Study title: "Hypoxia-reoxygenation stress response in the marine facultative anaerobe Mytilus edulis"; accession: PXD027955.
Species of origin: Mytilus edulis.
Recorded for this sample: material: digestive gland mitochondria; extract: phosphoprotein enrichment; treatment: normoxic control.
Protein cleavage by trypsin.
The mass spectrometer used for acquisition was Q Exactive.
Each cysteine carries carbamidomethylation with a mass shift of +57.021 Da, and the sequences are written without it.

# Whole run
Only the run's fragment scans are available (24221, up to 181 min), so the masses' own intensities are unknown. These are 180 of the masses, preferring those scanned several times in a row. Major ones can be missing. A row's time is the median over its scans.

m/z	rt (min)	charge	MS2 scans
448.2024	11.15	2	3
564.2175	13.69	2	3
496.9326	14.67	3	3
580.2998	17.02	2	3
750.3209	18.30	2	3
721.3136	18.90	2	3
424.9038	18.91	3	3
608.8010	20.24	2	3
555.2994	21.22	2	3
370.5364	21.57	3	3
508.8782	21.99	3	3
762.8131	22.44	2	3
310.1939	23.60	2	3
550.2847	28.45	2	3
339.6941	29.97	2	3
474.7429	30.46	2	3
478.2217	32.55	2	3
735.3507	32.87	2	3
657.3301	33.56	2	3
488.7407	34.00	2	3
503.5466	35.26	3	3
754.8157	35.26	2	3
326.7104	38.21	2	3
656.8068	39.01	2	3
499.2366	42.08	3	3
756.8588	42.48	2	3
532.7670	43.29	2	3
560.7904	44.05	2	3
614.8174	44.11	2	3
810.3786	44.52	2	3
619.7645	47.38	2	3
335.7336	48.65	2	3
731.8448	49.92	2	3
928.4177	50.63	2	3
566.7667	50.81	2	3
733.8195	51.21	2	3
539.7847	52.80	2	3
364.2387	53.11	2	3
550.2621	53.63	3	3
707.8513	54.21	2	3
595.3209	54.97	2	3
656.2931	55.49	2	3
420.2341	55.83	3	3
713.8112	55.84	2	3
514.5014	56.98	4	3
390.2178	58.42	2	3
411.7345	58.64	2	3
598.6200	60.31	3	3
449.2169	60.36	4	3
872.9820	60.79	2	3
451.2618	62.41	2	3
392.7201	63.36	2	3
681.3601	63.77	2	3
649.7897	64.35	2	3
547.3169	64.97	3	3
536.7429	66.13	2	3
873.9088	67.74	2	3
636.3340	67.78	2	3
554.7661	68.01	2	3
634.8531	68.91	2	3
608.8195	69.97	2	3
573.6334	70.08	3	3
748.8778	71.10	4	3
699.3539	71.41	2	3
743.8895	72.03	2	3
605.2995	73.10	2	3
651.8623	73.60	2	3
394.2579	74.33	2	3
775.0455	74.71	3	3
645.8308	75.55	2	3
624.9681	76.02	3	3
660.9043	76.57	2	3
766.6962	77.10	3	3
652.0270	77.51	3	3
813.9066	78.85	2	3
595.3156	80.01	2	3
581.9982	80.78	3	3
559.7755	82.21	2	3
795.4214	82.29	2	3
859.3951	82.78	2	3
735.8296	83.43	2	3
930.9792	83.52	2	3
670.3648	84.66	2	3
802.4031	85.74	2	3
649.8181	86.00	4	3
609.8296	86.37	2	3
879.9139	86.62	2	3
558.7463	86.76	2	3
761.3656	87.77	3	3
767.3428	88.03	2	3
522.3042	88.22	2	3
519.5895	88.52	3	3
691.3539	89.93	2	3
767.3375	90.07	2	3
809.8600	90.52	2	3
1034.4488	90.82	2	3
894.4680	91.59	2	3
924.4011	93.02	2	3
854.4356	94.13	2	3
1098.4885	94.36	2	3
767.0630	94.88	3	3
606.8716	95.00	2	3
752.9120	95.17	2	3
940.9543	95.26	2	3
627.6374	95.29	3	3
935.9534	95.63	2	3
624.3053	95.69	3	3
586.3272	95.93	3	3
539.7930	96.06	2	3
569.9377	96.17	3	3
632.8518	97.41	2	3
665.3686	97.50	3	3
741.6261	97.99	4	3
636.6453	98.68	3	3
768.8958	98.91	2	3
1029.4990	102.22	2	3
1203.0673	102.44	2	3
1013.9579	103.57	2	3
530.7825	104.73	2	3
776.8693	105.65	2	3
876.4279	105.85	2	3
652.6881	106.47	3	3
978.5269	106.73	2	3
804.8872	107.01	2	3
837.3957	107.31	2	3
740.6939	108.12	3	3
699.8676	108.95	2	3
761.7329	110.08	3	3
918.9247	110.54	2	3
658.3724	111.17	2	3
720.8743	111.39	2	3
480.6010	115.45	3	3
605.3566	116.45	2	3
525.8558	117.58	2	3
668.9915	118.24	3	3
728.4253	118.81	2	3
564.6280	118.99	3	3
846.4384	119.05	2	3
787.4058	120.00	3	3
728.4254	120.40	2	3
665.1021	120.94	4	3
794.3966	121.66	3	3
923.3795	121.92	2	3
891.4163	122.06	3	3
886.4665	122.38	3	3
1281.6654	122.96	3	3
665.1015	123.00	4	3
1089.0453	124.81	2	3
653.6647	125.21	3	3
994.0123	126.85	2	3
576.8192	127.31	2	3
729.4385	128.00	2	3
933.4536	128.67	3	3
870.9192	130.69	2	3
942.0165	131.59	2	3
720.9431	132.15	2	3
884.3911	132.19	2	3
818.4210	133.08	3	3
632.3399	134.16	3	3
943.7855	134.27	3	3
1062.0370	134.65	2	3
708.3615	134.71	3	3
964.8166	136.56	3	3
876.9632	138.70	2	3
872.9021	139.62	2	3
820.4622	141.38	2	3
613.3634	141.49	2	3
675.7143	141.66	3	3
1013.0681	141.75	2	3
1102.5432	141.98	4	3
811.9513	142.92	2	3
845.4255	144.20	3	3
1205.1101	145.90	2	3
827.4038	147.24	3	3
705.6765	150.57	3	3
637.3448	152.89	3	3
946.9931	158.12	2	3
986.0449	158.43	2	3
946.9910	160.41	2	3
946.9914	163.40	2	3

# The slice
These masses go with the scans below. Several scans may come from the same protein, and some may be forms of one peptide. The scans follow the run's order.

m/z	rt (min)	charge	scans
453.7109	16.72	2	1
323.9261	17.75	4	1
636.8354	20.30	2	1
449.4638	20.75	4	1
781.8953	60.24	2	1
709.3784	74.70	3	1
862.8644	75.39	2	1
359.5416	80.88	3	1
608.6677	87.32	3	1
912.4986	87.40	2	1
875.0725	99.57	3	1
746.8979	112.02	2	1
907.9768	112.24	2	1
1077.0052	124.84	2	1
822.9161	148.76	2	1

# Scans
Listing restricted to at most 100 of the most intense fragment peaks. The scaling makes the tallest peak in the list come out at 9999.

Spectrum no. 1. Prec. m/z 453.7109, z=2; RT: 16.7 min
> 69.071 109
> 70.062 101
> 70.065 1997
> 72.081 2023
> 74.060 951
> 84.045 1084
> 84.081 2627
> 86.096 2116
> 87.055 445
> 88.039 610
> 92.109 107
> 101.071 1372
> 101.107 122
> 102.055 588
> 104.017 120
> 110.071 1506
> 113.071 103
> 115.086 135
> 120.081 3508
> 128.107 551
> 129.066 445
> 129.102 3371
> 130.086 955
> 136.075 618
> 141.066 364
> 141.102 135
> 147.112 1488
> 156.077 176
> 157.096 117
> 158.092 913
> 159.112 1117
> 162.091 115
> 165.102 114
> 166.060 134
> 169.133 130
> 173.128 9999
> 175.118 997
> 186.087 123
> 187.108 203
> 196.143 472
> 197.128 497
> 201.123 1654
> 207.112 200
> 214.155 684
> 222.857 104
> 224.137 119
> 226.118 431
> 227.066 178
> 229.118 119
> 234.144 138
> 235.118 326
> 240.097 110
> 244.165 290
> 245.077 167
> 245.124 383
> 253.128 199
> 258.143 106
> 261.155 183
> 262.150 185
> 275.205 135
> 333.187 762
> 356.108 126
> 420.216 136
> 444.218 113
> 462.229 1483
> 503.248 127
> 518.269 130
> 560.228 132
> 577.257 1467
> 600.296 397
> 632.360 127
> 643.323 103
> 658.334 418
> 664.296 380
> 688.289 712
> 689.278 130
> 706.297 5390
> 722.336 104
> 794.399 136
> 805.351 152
Peak identities: 175.118 (y(1) +R); 262.150 (y(2) +S); 333.187 (y(3) +A); 462.229 (y(4) +E); 577.257 (y(5) +D); 706.297 (y(6) +E); 201.123 (b(2) +TV); 158.092 (y(1)-NH3); 245.124 (y(2)-NH3); 444.218 (y(4)-H2O); 560.228 (y(5)-NH3); 688.289 (y(6)-H2O); 689.278 (y(6)-NH3); 74.060 (a(1)); 173.128 (a(2)); 227.066 (internal ED-H2O); 229.118 (internal VE); 245.077 (internal ED); 72.081 (immonium V); 84.045 (immonium E-H2O); 88.039 (immonium D); 102.055 (immonium E)
Possible sequences:
- TVEDEASR (high, 99%)

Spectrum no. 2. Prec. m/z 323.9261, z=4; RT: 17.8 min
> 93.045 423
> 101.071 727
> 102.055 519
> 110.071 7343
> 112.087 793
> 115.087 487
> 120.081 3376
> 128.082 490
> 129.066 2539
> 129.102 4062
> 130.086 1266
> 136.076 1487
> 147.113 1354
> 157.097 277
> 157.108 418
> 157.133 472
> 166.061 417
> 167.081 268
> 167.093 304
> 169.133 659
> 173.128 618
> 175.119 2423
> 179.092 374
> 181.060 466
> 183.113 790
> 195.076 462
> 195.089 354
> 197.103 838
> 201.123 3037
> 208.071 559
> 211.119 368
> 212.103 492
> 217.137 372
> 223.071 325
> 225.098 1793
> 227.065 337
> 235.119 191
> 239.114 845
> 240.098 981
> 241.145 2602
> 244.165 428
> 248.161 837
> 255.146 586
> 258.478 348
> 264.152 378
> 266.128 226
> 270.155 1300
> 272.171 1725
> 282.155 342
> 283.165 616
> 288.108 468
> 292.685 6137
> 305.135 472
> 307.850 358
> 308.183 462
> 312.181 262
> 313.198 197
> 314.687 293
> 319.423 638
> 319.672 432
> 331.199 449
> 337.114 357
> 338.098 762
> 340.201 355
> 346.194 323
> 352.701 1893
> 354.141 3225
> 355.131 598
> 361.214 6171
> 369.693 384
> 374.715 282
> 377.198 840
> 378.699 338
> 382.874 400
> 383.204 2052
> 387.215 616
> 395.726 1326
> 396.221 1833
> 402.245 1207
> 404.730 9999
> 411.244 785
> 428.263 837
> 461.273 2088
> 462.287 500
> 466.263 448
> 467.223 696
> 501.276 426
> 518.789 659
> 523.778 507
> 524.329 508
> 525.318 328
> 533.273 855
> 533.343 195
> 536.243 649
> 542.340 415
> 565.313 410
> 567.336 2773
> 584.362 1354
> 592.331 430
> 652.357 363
Peak identities: 175.119 (y(1) +R); 272.171 (y(2) +P); 584.362 (y(5) +GVR); 292.685 (y(5)²⁺); 361.214 (y(6)²⁺ +H); 241.145 (y(6)³⁺); 404.730 (y(7)²⁺ +S); 270.155 (y(7)³⁺); 461.273 (y(8)²⁺ +L); 307.850 (y(8)³⁺); 518.789 (y(9)²⁺ +D); 346.194 (y(9)³⁺); 157.108 (y(1)-H2O); 255.146 (y(2)-NH3); 411.244 (y(3)-NH3); 567.336 (y(5)-NH3); 352.701 (y(6)-NH3²⁺); 395.726 (y(7)-H2O²⁺); 396.221 (y(7)-NH3²⁺); 239.114 (b(2)-H2O); 240.098 (b(2)-NH3); 354.141 (b(3)-H2O); 467.223 (b(4)-H2O); 101.071 (a(1)); 319.423 (precursor-H2O⁴⁺); 319.672 (precursor-NH3⁴⁺); 129.102 (internal GV-CO); 157.097 (internal GV); 167.093 (internal HG-CO); 173.128 (internal LS-CO); 183.113 (internal LS-H2O); 195.089 (internal HG); 197.103 (internal SH-CO); 201.123 (internal LS); 225.098 (internal SH); 313.198 (internal GVR); 110.071 (immonium H); 112.087 (immonium R-NH3)
Possible sequences:
- QQDLSHGVRPR (high, 99%)

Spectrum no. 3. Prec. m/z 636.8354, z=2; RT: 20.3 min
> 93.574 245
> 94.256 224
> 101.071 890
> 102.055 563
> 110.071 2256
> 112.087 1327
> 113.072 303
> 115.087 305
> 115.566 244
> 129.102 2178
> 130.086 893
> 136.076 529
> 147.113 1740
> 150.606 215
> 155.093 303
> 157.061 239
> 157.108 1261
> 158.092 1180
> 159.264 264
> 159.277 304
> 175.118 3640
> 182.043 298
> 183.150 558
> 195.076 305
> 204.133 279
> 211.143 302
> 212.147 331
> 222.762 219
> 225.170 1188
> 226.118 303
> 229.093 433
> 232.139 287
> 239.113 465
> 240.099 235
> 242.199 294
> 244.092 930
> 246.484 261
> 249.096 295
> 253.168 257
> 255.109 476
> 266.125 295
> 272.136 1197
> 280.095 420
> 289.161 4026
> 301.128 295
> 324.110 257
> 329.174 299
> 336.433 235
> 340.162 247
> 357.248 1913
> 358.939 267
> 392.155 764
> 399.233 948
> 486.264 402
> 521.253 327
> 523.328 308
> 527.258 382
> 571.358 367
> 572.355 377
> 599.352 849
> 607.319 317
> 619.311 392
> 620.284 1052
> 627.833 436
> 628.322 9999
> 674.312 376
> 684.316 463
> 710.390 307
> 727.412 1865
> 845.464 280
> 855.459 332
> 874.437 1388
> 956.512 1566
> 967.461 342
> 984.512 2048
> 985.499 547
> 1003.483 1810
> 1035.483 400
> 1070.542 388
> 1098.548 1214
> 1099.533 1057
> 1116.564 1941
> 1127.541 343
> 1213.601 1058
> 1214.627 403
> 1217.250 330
Peak identities: 175.118 (y(1) +R); 289.161 (y(2) +N); 674.312 (y(5) +QQE); 874.437 (y(7) +SL); 1003.483 (y(8) +E); 1116.564 (y(9) +I); 399.233 (b(3) +RIE); 486.264 (b(4) +S); 599.352 (b(5) +L); 727.412 (b(6) +Q); 855.459 (b(7) +Q); 984.512 (b(8) +E); 1098.548 (b(9) +N); 157.108 (y(1)-H2O); 158.092 (y(1)-NH3); 272.136 (y(2)-NH3); 1099.533 (y(9)-NH3); 253.168 (b(2)-NH3); 710.390 (b(6)-NH3); 242.199 (a(2)); 571.358 (a(5)); 956.512 (a(8)); 627.833 (precursor-H2O²⁺); 628.322 (precursor-NH3²⁺); 244.092 (internal EN); 101.071 (immonium Q); 102.055 (immonium E); 112.087 (immonium R-NH3)
Possible sequences:
- RIESLQQENR (high, 99%)

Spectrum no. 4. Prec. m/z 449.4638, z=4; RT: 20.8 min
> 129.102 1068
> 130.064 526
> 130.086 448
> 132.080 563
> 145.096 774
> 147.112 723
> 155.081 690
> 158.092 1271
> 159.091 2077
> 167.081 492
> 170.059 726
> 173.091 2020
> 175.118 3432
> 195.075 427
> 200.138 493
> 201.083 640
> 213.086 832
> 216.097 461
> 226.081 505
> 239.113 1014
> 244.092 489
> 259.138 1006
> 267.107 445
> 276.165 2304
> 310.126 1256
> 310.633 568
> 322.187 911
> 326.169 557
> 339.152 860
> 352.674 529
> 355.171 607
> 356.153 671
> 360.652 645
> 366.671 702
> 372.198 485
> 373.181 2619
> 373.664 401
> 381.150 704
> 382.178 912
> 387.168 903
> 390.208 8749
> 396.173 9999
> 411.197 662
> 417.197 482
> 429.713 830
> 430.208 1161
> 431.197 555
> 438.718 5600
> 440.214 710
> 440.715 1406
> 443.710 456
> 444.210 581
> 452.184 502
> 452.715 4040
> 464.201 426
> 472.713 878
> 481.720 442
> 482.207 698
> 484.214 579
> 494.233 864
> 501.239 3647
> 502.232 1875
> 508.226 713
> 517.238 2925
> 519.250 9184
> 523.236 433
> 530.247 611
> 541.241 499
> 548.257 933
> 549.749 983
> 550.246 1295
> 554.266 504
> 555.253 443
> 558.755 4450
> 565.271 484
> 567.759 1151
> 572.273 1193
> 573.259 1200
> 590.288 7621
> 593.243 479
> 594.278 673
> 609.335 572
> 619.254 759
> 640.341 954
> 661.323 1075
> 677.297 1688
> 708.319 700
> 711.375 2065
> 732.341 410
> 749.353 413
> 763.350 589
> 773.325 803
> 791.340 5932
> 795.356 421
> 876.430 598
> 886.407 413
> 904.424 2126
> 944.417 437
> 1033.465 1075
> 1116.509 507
Peak identities: 175.118 (y(1) +R); 276.165 (y(2) +T); 390.208 (y(3) +N); 519.250 (y(4) +E); 590.288 (y(5) +A); 661.323 (y(6) +A); 173.091 (b(2) +AT); 411.197 (b(4) +HT); 548.257 (b(5) +H); 677.297 (b(6) +E); 339.152 (b(6)²⁺); 791.340 (b(7) +N); 396.173 (b(7)²⁺); 904.424 (b(8) +I); 452.715 (b(8)²⁺); 1033.465 (b(9) +E); 517.238 (b(9)²⁺); 567.759 (b(10)²⁺ +T); 158.092 (y(1)-NH3); 259.138 (y(2)-NH3); 372.198 (y(3)-H2O); 373.181 (y(3)-NH3); 501.239 (y(4)-H2O); 572.273 (y(5)-H2O); 573.259 (y(5)-NH3); 155.081 (b(2)-H2O); 530.247 (b(5)-H2O); 773.325 (b(7)-H2O); 387.168 (b(7)-H2O²⁺); 886.407 (b(8)-H2O); 443.710 (b(8)-H2O²⁺); 508.226 (b(9)-H2O²⁺); 1116.509 (b(10)-H2O); 558.755 (b(10)-H2O²⁺); 594.278 (b(11)-H2O²⁺); 145.096 (a(2)); 763.350 (a(7)); 876.430 (a(8)); 216.097 (internal NT); 226.081 (internal EN-H2O); 239.113 (internal TH); 244.092 (internal EN); 267.107 (internal HE); 381.150 (internal HEN); 494.233 (internal HENI)
Possible sequences:
- ATHTHENIETAAENTR (high, 99%)

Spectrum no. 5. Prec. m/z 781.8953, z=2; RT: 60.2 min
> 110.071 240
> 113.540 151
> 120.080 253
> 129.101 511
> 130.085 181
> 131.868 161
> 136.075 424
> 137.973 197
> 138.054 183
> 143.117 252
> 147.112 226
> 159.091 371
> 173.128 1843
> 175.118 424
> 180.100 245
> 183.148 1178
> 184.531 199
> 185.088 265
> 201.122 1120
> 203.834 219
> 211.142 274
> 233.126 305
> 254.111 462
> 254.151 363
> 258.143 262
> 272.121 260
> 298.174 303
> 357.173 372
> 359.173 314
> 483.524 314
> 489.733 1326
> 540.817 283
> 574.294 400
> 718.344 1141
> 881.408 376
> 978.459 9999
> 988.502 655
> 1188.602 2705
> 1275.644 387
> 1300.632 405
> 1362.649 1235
Peak identities: 175.118 (y(1) +R); 574.294 (y(5)); 718.344 (y(7) +GS); 881.408 (y(8) +Y); 978.459 (y(9) +P); 489.733 (y(9)²⁺); 1188.602 (y(11) +PI); 1362.649 (y(13) +SS); 201.122 (b(2) +TV); 357.173 (b(4)-H2O); 173.128 (a(2)); 183.148 (internal PI-CO); 211.142 (internal PI); 254.111 (internal SSP-H2O); 272.121 (internal SSP); 298.174 (internal SPI); 136.075 (immonium Y)
Possible sequences:
- TVSSPIPYGSPNTSR (high, 99%)

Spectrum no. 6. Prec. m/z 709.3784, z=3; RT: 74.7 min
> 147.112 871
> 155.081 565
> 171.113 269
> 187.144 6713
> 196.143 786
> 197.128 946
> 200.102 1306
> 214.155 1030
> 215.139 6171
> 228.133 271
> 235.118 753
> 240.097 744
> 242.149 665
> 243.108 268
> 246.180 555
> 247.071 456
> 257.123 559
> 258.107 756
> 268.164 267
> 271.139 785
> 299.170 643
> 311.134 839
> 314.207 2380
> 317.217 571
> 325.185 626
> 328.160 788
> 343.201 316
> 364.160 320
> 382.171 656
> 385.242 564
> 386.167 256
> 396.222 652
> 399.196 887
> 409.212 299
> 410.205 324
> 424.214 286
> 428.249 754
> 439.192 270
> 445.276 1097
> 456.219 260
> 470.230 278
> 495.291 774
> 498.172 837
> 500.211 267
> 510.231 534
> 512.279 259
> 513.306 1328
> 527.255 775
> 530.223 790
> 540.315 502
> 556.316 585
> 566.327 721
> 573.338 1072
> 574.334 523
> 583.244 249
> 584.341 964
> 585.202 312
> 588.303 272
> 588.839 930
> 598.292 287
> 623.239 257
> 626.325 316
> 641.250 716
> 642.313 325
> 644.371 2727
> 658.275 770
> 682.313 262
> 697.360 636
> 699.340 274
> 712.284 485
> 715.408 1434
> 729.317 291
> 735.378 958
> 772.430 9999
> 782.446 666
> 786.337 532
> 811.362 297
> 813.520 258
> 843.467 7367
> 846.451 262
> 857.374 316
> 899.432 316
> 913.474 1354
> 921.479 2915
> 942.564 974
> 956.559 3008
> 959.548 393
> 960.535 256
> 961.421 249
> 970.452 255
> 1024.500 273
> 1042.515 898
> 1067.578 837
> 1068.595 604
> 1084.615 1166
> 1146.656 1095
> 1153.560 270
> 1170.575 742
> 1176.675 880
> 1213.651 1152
Peak identities: 147.112 (y(1) +K); 246.180 (y(2) +V); 317.217 (y(3) +A); 445.276 (y(4) +Q); 573.338 (y(5) +Q); 644.371 (y(6) +A); 715.408 (y(7) +A); 772.430 (y(8) +G); 843.467 (y(9) +A); 956.559 (y(10) +L); 1084.615 (y(11) +Q); 1213.651 (y(12) +E); 215.139 (b(2) +TL); 314.207 (b(3) +V); 385.242 (b(4) +A); 513.306 (b(6) +GA); 584.341 (b(7) +A); 913.474 (b(10) +SNQ); 1042.515 (b(11) +E); 1170.575 (b(12) +Q); 428.249 (y(4)-NH3); 556.316 (y(5)-NH3); 1067.578 (y(11)-NH3); 197.128 (b(2)-H2O); 495.291 (b(6)-H2O); 566.327 (b(7)-H2O); 1024.500 (b(11)-H2O); 1153.560 (b(12)-NH3); 187.144 (a(2)); 171.113 (internal VA); 200.102 (internal AQ); 214.155 (internal QL-CO); 228.133 (internal VAG); 240.097 (internal QE-H2O); 242.149 (internal QL); 243.108 (internal NQ); 257.123 (internal QQ); 258.107 (internal QE); 271.139 (internal AAQ); 299.170 (internal QAV); 328.160 (internal AQQ); 386.167 (internal QEQ); 399.196 (internal AAQQ); 500.211 (internal NQEQ)
Possible sequences:
- TLVAGAASNQEQLAGAAQQAVK (high, 99%)

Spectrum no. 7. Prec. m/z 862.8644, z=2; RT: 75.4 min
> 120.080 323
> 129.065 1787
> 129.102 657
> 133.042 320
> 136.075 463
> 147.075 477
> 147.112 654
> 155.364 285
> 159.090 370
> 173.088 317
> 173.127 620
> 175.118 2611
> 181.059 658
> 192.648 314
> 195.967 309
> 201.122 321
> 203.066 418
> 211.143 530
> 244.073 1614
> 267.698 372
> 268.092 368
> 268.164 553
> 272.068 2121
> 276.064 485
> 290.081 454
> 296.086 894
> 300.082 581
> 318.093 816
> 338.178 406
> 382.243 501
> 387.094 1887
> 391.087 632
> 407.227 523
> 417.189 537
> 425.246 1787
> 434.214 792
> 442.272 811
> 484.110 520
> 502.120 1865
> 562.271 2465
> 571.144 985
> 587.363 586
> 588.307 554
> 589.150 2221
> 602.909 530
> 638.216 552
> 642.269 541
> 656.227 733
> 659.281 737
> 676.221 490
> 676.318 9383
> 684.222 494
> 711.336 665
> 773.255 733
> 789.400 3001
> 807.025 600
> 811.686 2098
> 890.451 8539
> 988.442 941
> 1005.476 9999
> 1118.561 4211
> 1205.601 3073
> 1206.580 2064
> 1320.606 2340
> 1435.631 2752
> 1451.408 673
Peak identities: 175.118 (y(1) +R); 434.214 (y(3) +CV); 562.271 (y(4) +Q); 676.318 (y(5) +N); 789.400 (y(6) +I); 890.451 (y(7) +T); 1005.476 (y(8) +D); 1118.561 (y(9) +L); 1205.601 (y(10) +S); 1320.606 (y(11) +D); 1435.631 (y(12) +D); 290.081 (b(2) +EC); 417.189 (y(3)-NH3); 659.281 (y(5)-NH3); 988.442 (y(8)-NH3); 272.068 (b(2)-H2O); 387.094 (b(3)-H2O); 502.120 (b(4)-H2O); 589.150 (b(5)-H2O); 173.127 (internal SL-CO); 201.122 (internal SL); 203.066 (internal DS); 276.064 (internal CD); 300.082 (internal DDS-H2O); 318.093 (internal DDS); 133.042 (immonium C(cam))
Possible sequences:
- ECDDSLDTINQCVR (high, 99%)

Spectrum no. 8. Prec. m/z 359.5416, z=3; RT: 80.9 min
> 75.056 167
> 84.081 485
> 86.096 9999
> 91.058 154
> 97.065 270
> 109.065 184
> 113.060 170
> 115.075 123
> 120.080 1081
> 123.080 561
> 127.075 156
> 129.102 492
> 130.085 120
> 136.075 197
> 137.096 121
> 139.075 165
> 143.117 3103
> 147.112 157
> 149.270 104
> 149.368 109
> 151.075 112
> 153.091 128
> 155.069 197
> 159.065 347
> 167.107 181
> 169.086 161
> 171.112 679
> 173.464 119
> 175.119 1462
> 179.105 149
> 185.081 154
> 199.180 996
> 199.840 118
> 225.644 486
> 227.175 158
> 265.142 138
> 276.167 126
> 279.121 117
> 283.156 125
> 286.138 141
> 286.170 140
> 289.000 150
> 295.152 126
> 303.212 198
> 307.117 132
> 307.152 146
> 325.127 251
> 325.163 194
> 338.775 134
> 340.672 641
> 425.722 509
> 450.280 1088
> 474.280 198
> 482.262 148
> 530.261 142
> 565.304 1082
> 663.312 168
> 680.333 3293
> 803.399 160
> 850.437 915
Peak identities: 175.119 (y(1) +R); 303.212 (y(2) +K); 450.280 (y(3) +F); 225.644 (y(3)²⁺); 565.304 (y(4) +D); 283.156 (y(4)²⁺); 680.333 (y(5) +D); 340.672 (y(5)²⁺); 265.142 (y(6)³⁺ +I); 850.437 (y(7) +G); 425.722 (y(7)²⁺); 482.262 (y(8)²⁺ +L); 227.175 (b(2) +IL); 663.312 (y(5)-NH3); 199.180 (a(2)); 143.117 (internal LG-CO); 171.112 (internal LG); 286.138 (internal GID); 84.081 (immonium K-NH3); 86.096 (immonium L/I); 120.080 (immonium F)
Possible sequences:
- ILGIDDFKR (high, 99%)

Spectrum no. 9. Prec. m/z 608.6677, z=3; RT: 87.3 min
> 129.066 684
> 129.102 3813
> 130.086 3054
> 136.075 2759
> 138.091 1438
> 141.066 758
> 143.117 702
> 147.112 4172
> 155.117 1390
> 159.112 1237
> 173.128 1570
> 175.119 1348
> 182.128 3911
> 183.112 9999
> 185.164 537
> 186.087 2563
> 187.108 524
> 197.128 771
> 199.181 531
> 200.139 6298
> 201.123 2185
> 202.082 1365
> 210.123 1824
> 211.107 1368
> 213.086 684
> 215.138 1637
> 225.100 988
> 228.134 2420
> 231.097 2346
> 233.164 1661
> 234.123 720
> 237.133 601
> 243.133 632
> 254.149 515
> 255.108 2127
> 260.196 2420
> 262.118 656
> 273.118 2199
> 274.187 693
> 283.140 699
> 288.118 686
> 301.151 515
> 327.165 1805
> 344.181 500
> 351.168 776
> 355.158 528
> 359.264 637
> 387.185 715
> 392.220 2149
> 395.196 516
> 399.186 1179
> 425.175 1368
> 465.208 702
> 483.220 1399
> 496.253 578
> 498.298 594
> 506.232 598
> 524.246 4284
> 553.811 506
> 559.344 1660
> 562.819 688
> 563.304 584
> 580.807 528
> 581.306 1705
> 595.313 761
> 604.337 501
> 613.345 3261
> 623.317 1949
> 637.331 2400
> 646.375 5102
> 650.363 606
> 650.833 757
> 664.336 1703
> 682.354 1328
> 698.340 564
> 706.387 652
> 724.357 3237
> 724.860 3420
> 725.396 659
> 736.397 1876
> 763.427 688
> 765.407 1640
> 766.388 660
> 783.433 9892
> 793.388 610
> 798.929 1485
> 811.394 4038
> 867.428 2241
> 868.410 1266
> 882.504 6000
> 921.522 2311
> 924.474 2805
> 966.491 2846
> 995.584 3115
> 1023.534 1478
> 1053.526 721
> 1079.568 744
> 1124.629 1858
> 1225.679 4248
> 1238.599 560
Peak identities: 147.112 (y(1) +K); 260.196 (y(2) +I); 359.264 (y(3) +V); 559.344 (y(5) +AE); 646.375 (y(6) +S); 783.433 (y(7) +H); 392.220 (y(7)²⁺); 882.504 (y(8) +V); 995.584 (y(9) +I); 498.298 (y(9)²⁺); 1124.629 (y(10) +E); 562.819 (y(10)²⁺); 1225.679 (y(11) +T); 613.345 (y(11)²⁺); 706.387 (y(13)²⁺ +SV); 798.929 (y(15)²⁺ +AN); 228.134 (b(2) +QV); 129.102 (y(1)-H2O); 130.086 (y(1)-NH3); 553.811 (y(10)-H2O²⁺); 604.337 (y(11)-H2O²⁺); 210.123 (b(2)-H2O); 211.107 (b(2)-NH3); 483.220 (b(5)-NH3); 581.306 (b(6)-H2O); 682.354 (b(7)-H2O); 811.394 (b(8)-H2O); 924.474 (b(9)-H2O); 1023.534 (b(10)-H2O); 580.807 (b(11)-H2O²⁺); 724.357 (b(14)-H2O²⁺); 724.860 (b(14)-NH3²⁺); 200.139 (a(2)); 159.112 (internal SV-CO); 173.128 (internal VT-CO); 183.112 (internal VT-H2O); 186.087 (internal AN); 187.108 (internal SV); 201.123 (internal VT); 202.082 (internal NS); 213.086 (internal TE-H2O); 215.138 (internal EI-CO); 225.100 (internal HS); 231.097 (internal TE); 237.133 (internal VH); 243.133 (internal EI); 255.108 (internal ANS-H2O); 273.118 (internal ANS); 283.140 (internal NSV-H2O); 288.118 (internal SAE); 301.151 (internal NSV); 344.181 (internal TEI); 387.185 (internal SAEV); 425.175 (internal HSAE)
Possible sequences:
- QVANSVTEIVHSAEVIK (high, 99%)

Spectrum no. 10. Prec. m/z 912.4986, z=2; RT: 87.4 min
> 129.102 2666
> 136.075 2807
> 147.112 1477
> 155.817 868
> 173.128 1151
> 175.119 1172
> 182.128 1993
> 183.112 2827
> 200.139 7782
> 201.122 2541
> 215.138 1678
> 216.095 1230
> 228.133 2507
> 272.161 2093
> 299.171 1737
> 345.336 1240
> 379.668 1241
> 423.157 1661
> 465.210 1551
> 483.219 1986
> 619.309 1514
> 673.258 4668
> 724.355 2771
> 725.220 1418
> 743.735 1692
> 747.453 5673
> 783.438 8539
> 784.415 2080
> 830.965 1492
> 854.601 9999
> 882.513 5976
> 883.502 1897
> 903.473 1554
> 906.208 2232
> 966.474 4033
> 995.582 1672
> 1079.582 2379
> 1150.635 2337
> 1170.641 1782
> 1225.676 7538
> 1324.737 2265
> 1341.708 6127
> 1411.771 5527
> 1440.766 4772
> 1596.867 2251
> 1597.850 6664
Same neutral mass as scan 9, in a different charge state and at about the same time. Recurring here: that scan's b(2), y(1), y(7), y(8), y(9) and y(11).
Peak identities: 147.112 (y(1) +K); 783.438 (y(7)); 882.513 (y(8) +V); 995.582 (y(9) +I); 1225.676 (y(11) +TE); 1324.737 (y(12) +V); 1411.771 (y(13) +S); 1596.867 (y(15) +AN); 228.133 (b(2) +QV); 299.171 (b(3) +A); 129.102 (y(1)-H2O); 483.219 (b(5)-NH3); 724.355 (b(14)-H2O²⁺); 200.139 (a(2))
Possible sequences:
- QVANSVTEIVHSAEVIK (high, 99%)

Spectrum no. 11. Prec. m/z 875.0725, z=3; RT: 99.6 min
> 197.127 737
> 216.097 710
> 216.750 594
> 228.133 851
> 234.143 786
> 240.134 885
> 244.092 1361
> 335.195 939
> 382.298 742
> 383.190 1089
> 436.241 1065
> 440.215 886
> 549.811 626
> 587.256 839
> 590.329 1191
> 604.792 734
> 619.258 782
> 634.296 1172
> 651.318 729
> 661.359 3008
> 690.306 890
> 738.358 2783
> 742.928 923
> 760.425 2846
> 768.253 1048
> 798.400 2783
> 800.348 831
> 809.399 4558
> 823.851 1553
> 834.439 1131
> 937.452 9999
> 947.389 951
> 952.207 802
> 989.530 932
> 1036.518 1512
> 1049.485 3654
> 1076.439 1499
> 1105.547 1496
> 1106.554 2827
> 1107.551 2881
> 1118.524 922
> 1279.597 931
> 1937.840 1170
Peak identities: 234.143 (y(2) +SK); 335.195 (y(3) +T); 436.241 (y(4) +T); 651.318 (y(6) +QS); 738.358 (y(7) +S); 809.399 (y(8) +A); 937.452 (y(10) +GA); 1036.518 (y(11) +V); 1107.551 (y(12) +A); 1279.597 (y(14) +DG); 800.348 (b(7)); 947.389 (b(8) +F); 1076.439 (b(9) +E); 634.296 (y(6)-NH3); 619.258 (b(6)-H2O); 197.127 (internal PV); 216.097 (internal SQ); 228.133 (internal GAV); 244.092 (internal ADG); 383.190 (internal PVAD)
Possible sequences:
- VTMM[+15.9949]ASYFEPVADGAVGAASQSTTSK isolated at M+1 (low, 50%)
- VTM[+15.9949]MASYFEPVADGAVGAASQSTTSK isolated at M+1 (low, 50%)

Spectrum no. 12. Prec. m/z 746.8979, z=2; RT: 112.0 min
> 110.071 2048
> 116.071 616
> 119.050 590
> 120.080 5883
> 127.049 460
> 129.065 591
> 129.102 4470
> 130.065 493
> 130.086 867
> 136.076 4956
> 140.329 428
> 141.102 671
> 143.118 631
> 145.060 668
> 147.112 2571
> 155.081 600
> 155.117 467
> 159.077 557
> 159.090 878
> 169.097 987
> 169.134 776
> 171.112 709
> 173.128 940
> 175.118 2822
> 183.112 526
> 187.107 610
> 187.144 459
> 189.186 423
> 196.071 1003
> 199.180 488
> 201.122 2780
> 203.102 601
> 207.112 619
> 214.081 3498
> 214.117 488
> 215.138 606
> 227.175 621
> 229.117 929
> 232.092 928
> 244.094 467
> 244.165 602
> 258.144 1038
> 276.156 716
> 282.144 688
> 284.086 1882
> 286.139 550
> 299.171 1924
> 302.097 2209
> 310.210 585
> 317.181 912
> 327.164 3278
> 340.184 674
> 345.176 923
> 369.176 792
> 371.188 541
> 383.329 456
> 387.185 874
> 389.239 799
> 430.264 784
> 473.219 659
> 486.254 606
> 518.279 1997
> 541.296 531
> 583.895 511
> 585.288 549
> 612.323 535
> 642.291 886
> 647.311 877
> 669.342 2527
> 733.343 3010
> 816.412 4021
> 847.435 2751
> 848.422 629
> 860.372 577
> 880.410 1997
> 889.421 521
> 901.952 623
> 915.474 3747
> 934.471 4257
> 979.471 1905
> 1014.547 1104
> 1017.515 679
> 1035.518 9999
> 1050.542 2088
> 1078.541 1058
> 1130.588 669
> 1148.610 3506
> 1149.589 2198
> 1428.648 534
Peak identities: 147.112 (y(1) +K); 276.156 (y(2) +E); 389.239 (y(3) +L); 518.279 (y(4) +E); 847.435 (y(7) +VTE); 934.471 (y(8) +S); 1035.518 (y(9) +T); 1148.610 (y(10) +L); 145.060 (b(2) +GS); 232.092 (b(3) +S); 345.176 (b(4) +L); 129.102 (y(1)-H2O); 130.086 (y(1)-NH3); 258.144 (y(2)-H2O); 1017.515 (y(9)-H2O); 1130.588 (y(10)-H2O); 127.049 (b(2)-H2O); 214.081 (b(3)-H2O); 327.164 (b(4)-H2O); 541.296 (b(6)-H2O); 317.181 (a(4)); 473.219 (internal TEEL)
Possible sequences:
- GSSLLTSVTEELEK (fairly high, 90%)

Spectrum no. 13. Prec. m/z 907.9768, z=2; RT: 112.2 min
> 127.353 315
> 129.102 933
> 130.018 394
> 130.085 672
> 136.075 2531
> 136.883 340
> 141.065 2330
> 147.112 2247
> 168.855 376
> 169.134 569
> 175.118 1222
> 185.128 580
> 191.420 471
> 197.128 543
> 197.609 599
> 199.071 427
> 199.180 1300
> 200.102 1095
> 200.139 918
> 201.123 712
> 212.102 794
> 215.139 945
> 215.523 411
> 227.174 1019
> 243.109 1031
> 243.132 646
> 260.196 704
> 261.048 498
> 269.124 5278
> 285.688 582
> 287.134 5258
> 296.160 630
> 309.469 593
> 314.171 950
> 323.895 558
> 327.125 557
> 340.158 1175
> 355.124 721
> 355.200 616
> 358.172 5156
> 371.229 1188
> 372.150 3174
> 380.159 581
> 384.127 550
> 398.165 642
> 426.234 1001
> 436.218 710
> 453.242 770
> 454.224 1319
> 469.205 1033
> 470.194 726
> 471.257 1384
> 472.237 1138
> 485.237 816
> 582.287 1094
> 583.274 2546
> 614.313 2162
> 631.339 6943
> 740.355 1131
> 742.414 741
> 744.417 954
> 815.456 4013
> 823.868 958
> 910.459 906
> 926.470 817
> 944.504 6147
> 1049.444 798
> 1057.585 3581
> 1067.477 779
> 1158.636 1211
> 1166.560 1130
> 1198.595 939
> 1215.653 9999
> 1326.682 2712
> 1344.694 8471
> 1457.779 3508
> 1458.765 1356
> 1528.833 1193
Peak identities: 147.112 (y(1) +K); 260.196 (y(2) +I); 631.339 (y(5) +NQE); 744.417 (y(6) +I); 815.456 (y(7) +A); 944.504 (y(8) +E); 1057.585 (y(9) +I); 1158.636 (y(10) +T); 1215.653 (y(11) +G); 1344.694 (y(12) +E); 1457.779 (y(13) +L); 287.134 (b(3) +GTQ); 358.172 (b(4) +A); 471.257 (b(5) +L); 129.102 (y(1)-H2O); 130.085 (y(1)-NH3); 371.229 (y(3)-H2O); 614.313 (y(5)-NH3); 1326.682 (y(12)-H2O); 141.065 (b(2)-H2O); 269.124 (b(3)-H2O); 340.158 (b(4)-H2O); 453.242 (b(5)-H2O); 454.224 (b(5)-NH3); 582.287 (b(6)-H2O); 583.274 (b(6)-NH3); 740.355 (b(8)-H2O); 185.128 (internal AL); 197.128 (internal TI-H2O); 200.102 (internal QA); 215.139 (internal TI); 243.109 (internal NQ); 243.132 (internal LE); 296.160 (internal ALE-H2O); 314.171 (internal ALE); 372.150 (internal NQE); 485.237 (internal INQE)
Possible sequences:
- GTQALEGTIEAINQEIK (high, 99%)

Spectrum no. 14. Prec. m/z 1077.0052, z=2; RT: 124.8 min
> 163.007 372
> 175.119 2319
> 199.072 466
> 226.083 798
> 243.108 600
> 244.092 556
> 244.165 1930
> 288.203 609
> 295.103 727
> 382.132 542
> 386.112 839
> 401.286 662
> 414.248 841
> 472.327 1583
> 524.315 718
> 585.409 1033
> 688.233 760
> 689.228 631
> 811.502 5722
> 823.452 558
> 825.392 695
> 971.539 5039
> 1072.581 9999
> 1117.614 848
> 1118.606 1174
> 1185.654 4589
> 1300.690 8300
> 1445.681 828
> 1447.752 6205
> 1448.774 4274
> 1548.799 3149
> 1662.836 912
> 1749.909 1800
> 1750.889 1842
Peak identities: 175.119 (y(1) +R); 288.203 (y(2) +I); 401.286 (y(3) +L); 472.327 (y(4) +A); 585.409 (y(5) +L); 811.502 (y(7) +PE); 971.539 (y(8) +C); 1072.581 (y(9) +T); 1185.654 (y(10) +I); 1300.690 (y(11) +D); 1447.752 (y(12) +F); 1548.799 (y(13) +T); 1662.836 (y(14) +N); 1749.909 (y(15) +S); 244.092 (b(2) +EN); 226.083 (b(2)-H2O); 386.112 (b(3)-H2O); 688.233 (b(6)-H2O); 689.228 (b(6)-NH3)
Possible sequences:
- ENCSNTFDITCPELALIR (high, 99%)

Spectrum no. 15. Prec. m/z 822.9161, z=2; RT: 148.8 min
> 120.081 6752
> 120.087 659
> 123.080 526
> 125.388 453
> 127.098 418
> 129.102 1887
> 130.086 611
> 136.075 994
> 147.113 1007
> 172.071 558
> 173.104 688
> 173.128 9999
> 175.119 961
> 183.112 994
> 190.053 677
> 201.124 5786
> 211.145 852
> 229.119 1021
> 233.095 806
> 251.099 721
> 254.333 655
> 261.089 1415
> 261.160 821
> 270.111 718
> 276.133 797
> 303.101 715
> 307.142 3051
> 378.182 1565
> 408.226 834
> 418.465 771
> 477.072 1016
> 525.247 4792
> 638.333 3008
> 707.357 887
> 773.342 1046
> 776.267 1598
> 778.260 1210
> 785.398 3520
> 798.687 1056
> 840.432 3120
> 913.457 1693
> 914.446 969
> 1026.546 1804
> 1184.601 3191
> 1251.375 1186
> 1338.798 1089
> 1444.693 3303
Peak identities: 147.113 (y(1) +K); 307.142 (y(2) +C); 378.182 (y(3) +A); 525.247 (y(4) +F); 638.333 (y(5) +L); 785.398 (y(6) +F); 913.457 (y(7) +Q); 1026.546 (y(8) +L); 1184.601 (y(10) +SA); 1444.693 (y(12) +ME); 201.124 (b(2) +TV); 129.102 (y(1)-H2O); 130.086 (y(1)-NH3); 183.112 (b(2)-H2O); 173.128 (a(2)); 233.095 (internal ME-CO); 261.089 (internal ME); 261.160 (internal FL); 276.133 (internal QF); 408.226 (internal FLF); 120.081 (immonium F)
Possible sequences:
- TVMESALQFLFACK (fairly high, 90%)

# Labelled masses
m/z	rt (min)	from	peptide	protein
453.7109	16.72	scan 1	TVEDEASR	TLN (A0A8S3PVA1)
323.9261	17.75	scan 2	QQDLSHGVRPR	CCDC6 (A0A8S3UD39)
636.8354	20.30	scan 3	RIESLQQENR	CCDC6 (A0A8S3UD39)
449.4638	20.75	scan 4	ATHTHENIETAAENTR	TLN (A0A8S3PVA1)
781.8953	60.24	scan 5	TVSSPIPYGSPNTSR	CCDC6 (A0A8S3UD39)
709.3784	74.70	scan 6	TLVAGAASNQEQLAGAAQQAVK	TLN (A0A8S3PVA1)
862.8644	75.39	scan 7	ECDDSLDTINQCVR	TLN (A0A8S3PVA1)
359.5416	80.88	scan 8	ILGIDDFKR	Phosphoinositide phospholipase C (A0A8S3UCE1)
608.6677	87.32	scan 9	QVANSVTEIVHSAEVIK	TLN (A0A8S3PVA1)
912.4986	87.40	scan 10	QVANSVTEIVHSAEVIK	TLN (A0A8S3PVA1)
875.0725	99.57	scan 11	VTMM[+15.9949]ASYFEPVADGAVGAASQSTTSK isolated at M+1 (site uncertain)	TLN (A0A8S3PVA1)
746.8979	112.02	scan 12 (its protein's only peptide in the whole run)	GSSLLTSVTEELEK	ARHGAP22_24_25 (A0A8S3QBJ0) (rests on one peptide)
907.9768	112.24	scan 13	GTQALEGTIEAINQEIK	TLN (A0A8S3PVA1)
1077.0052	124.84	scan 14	ENCSNTFDITCPELALIR	Phosphoinositide phospholipase C (A0A8S3UCE1)
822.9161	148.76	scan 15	TVMESALQFLFACK	TLN (A0A8S3PVA1)

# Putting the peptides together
- Scans 1, 4, 6, 7, 9, 10, 11, 13 and 15: 8 peptides of TLN (MEDL_3170, A0A8S3PVA1). These scans cover residues 45-58, 116-141, 152-165, 173-188, 416-437, 518-542 and 675-691 of its 944 residues.
- Scans 2, 3 and 5: 3 peptides of CCDC6 (MEDL_52665, A0A8S3UD39). These scans cover residues 35-44 and 315-340 of its 412 residues.
- Scans 8 and 14: 2 peptides of Phosphoinositide phospholipase C (MEDL_50961, A0A8S3UCE1). These scans cover residues 125-142 and 266-274 of its 393 residues.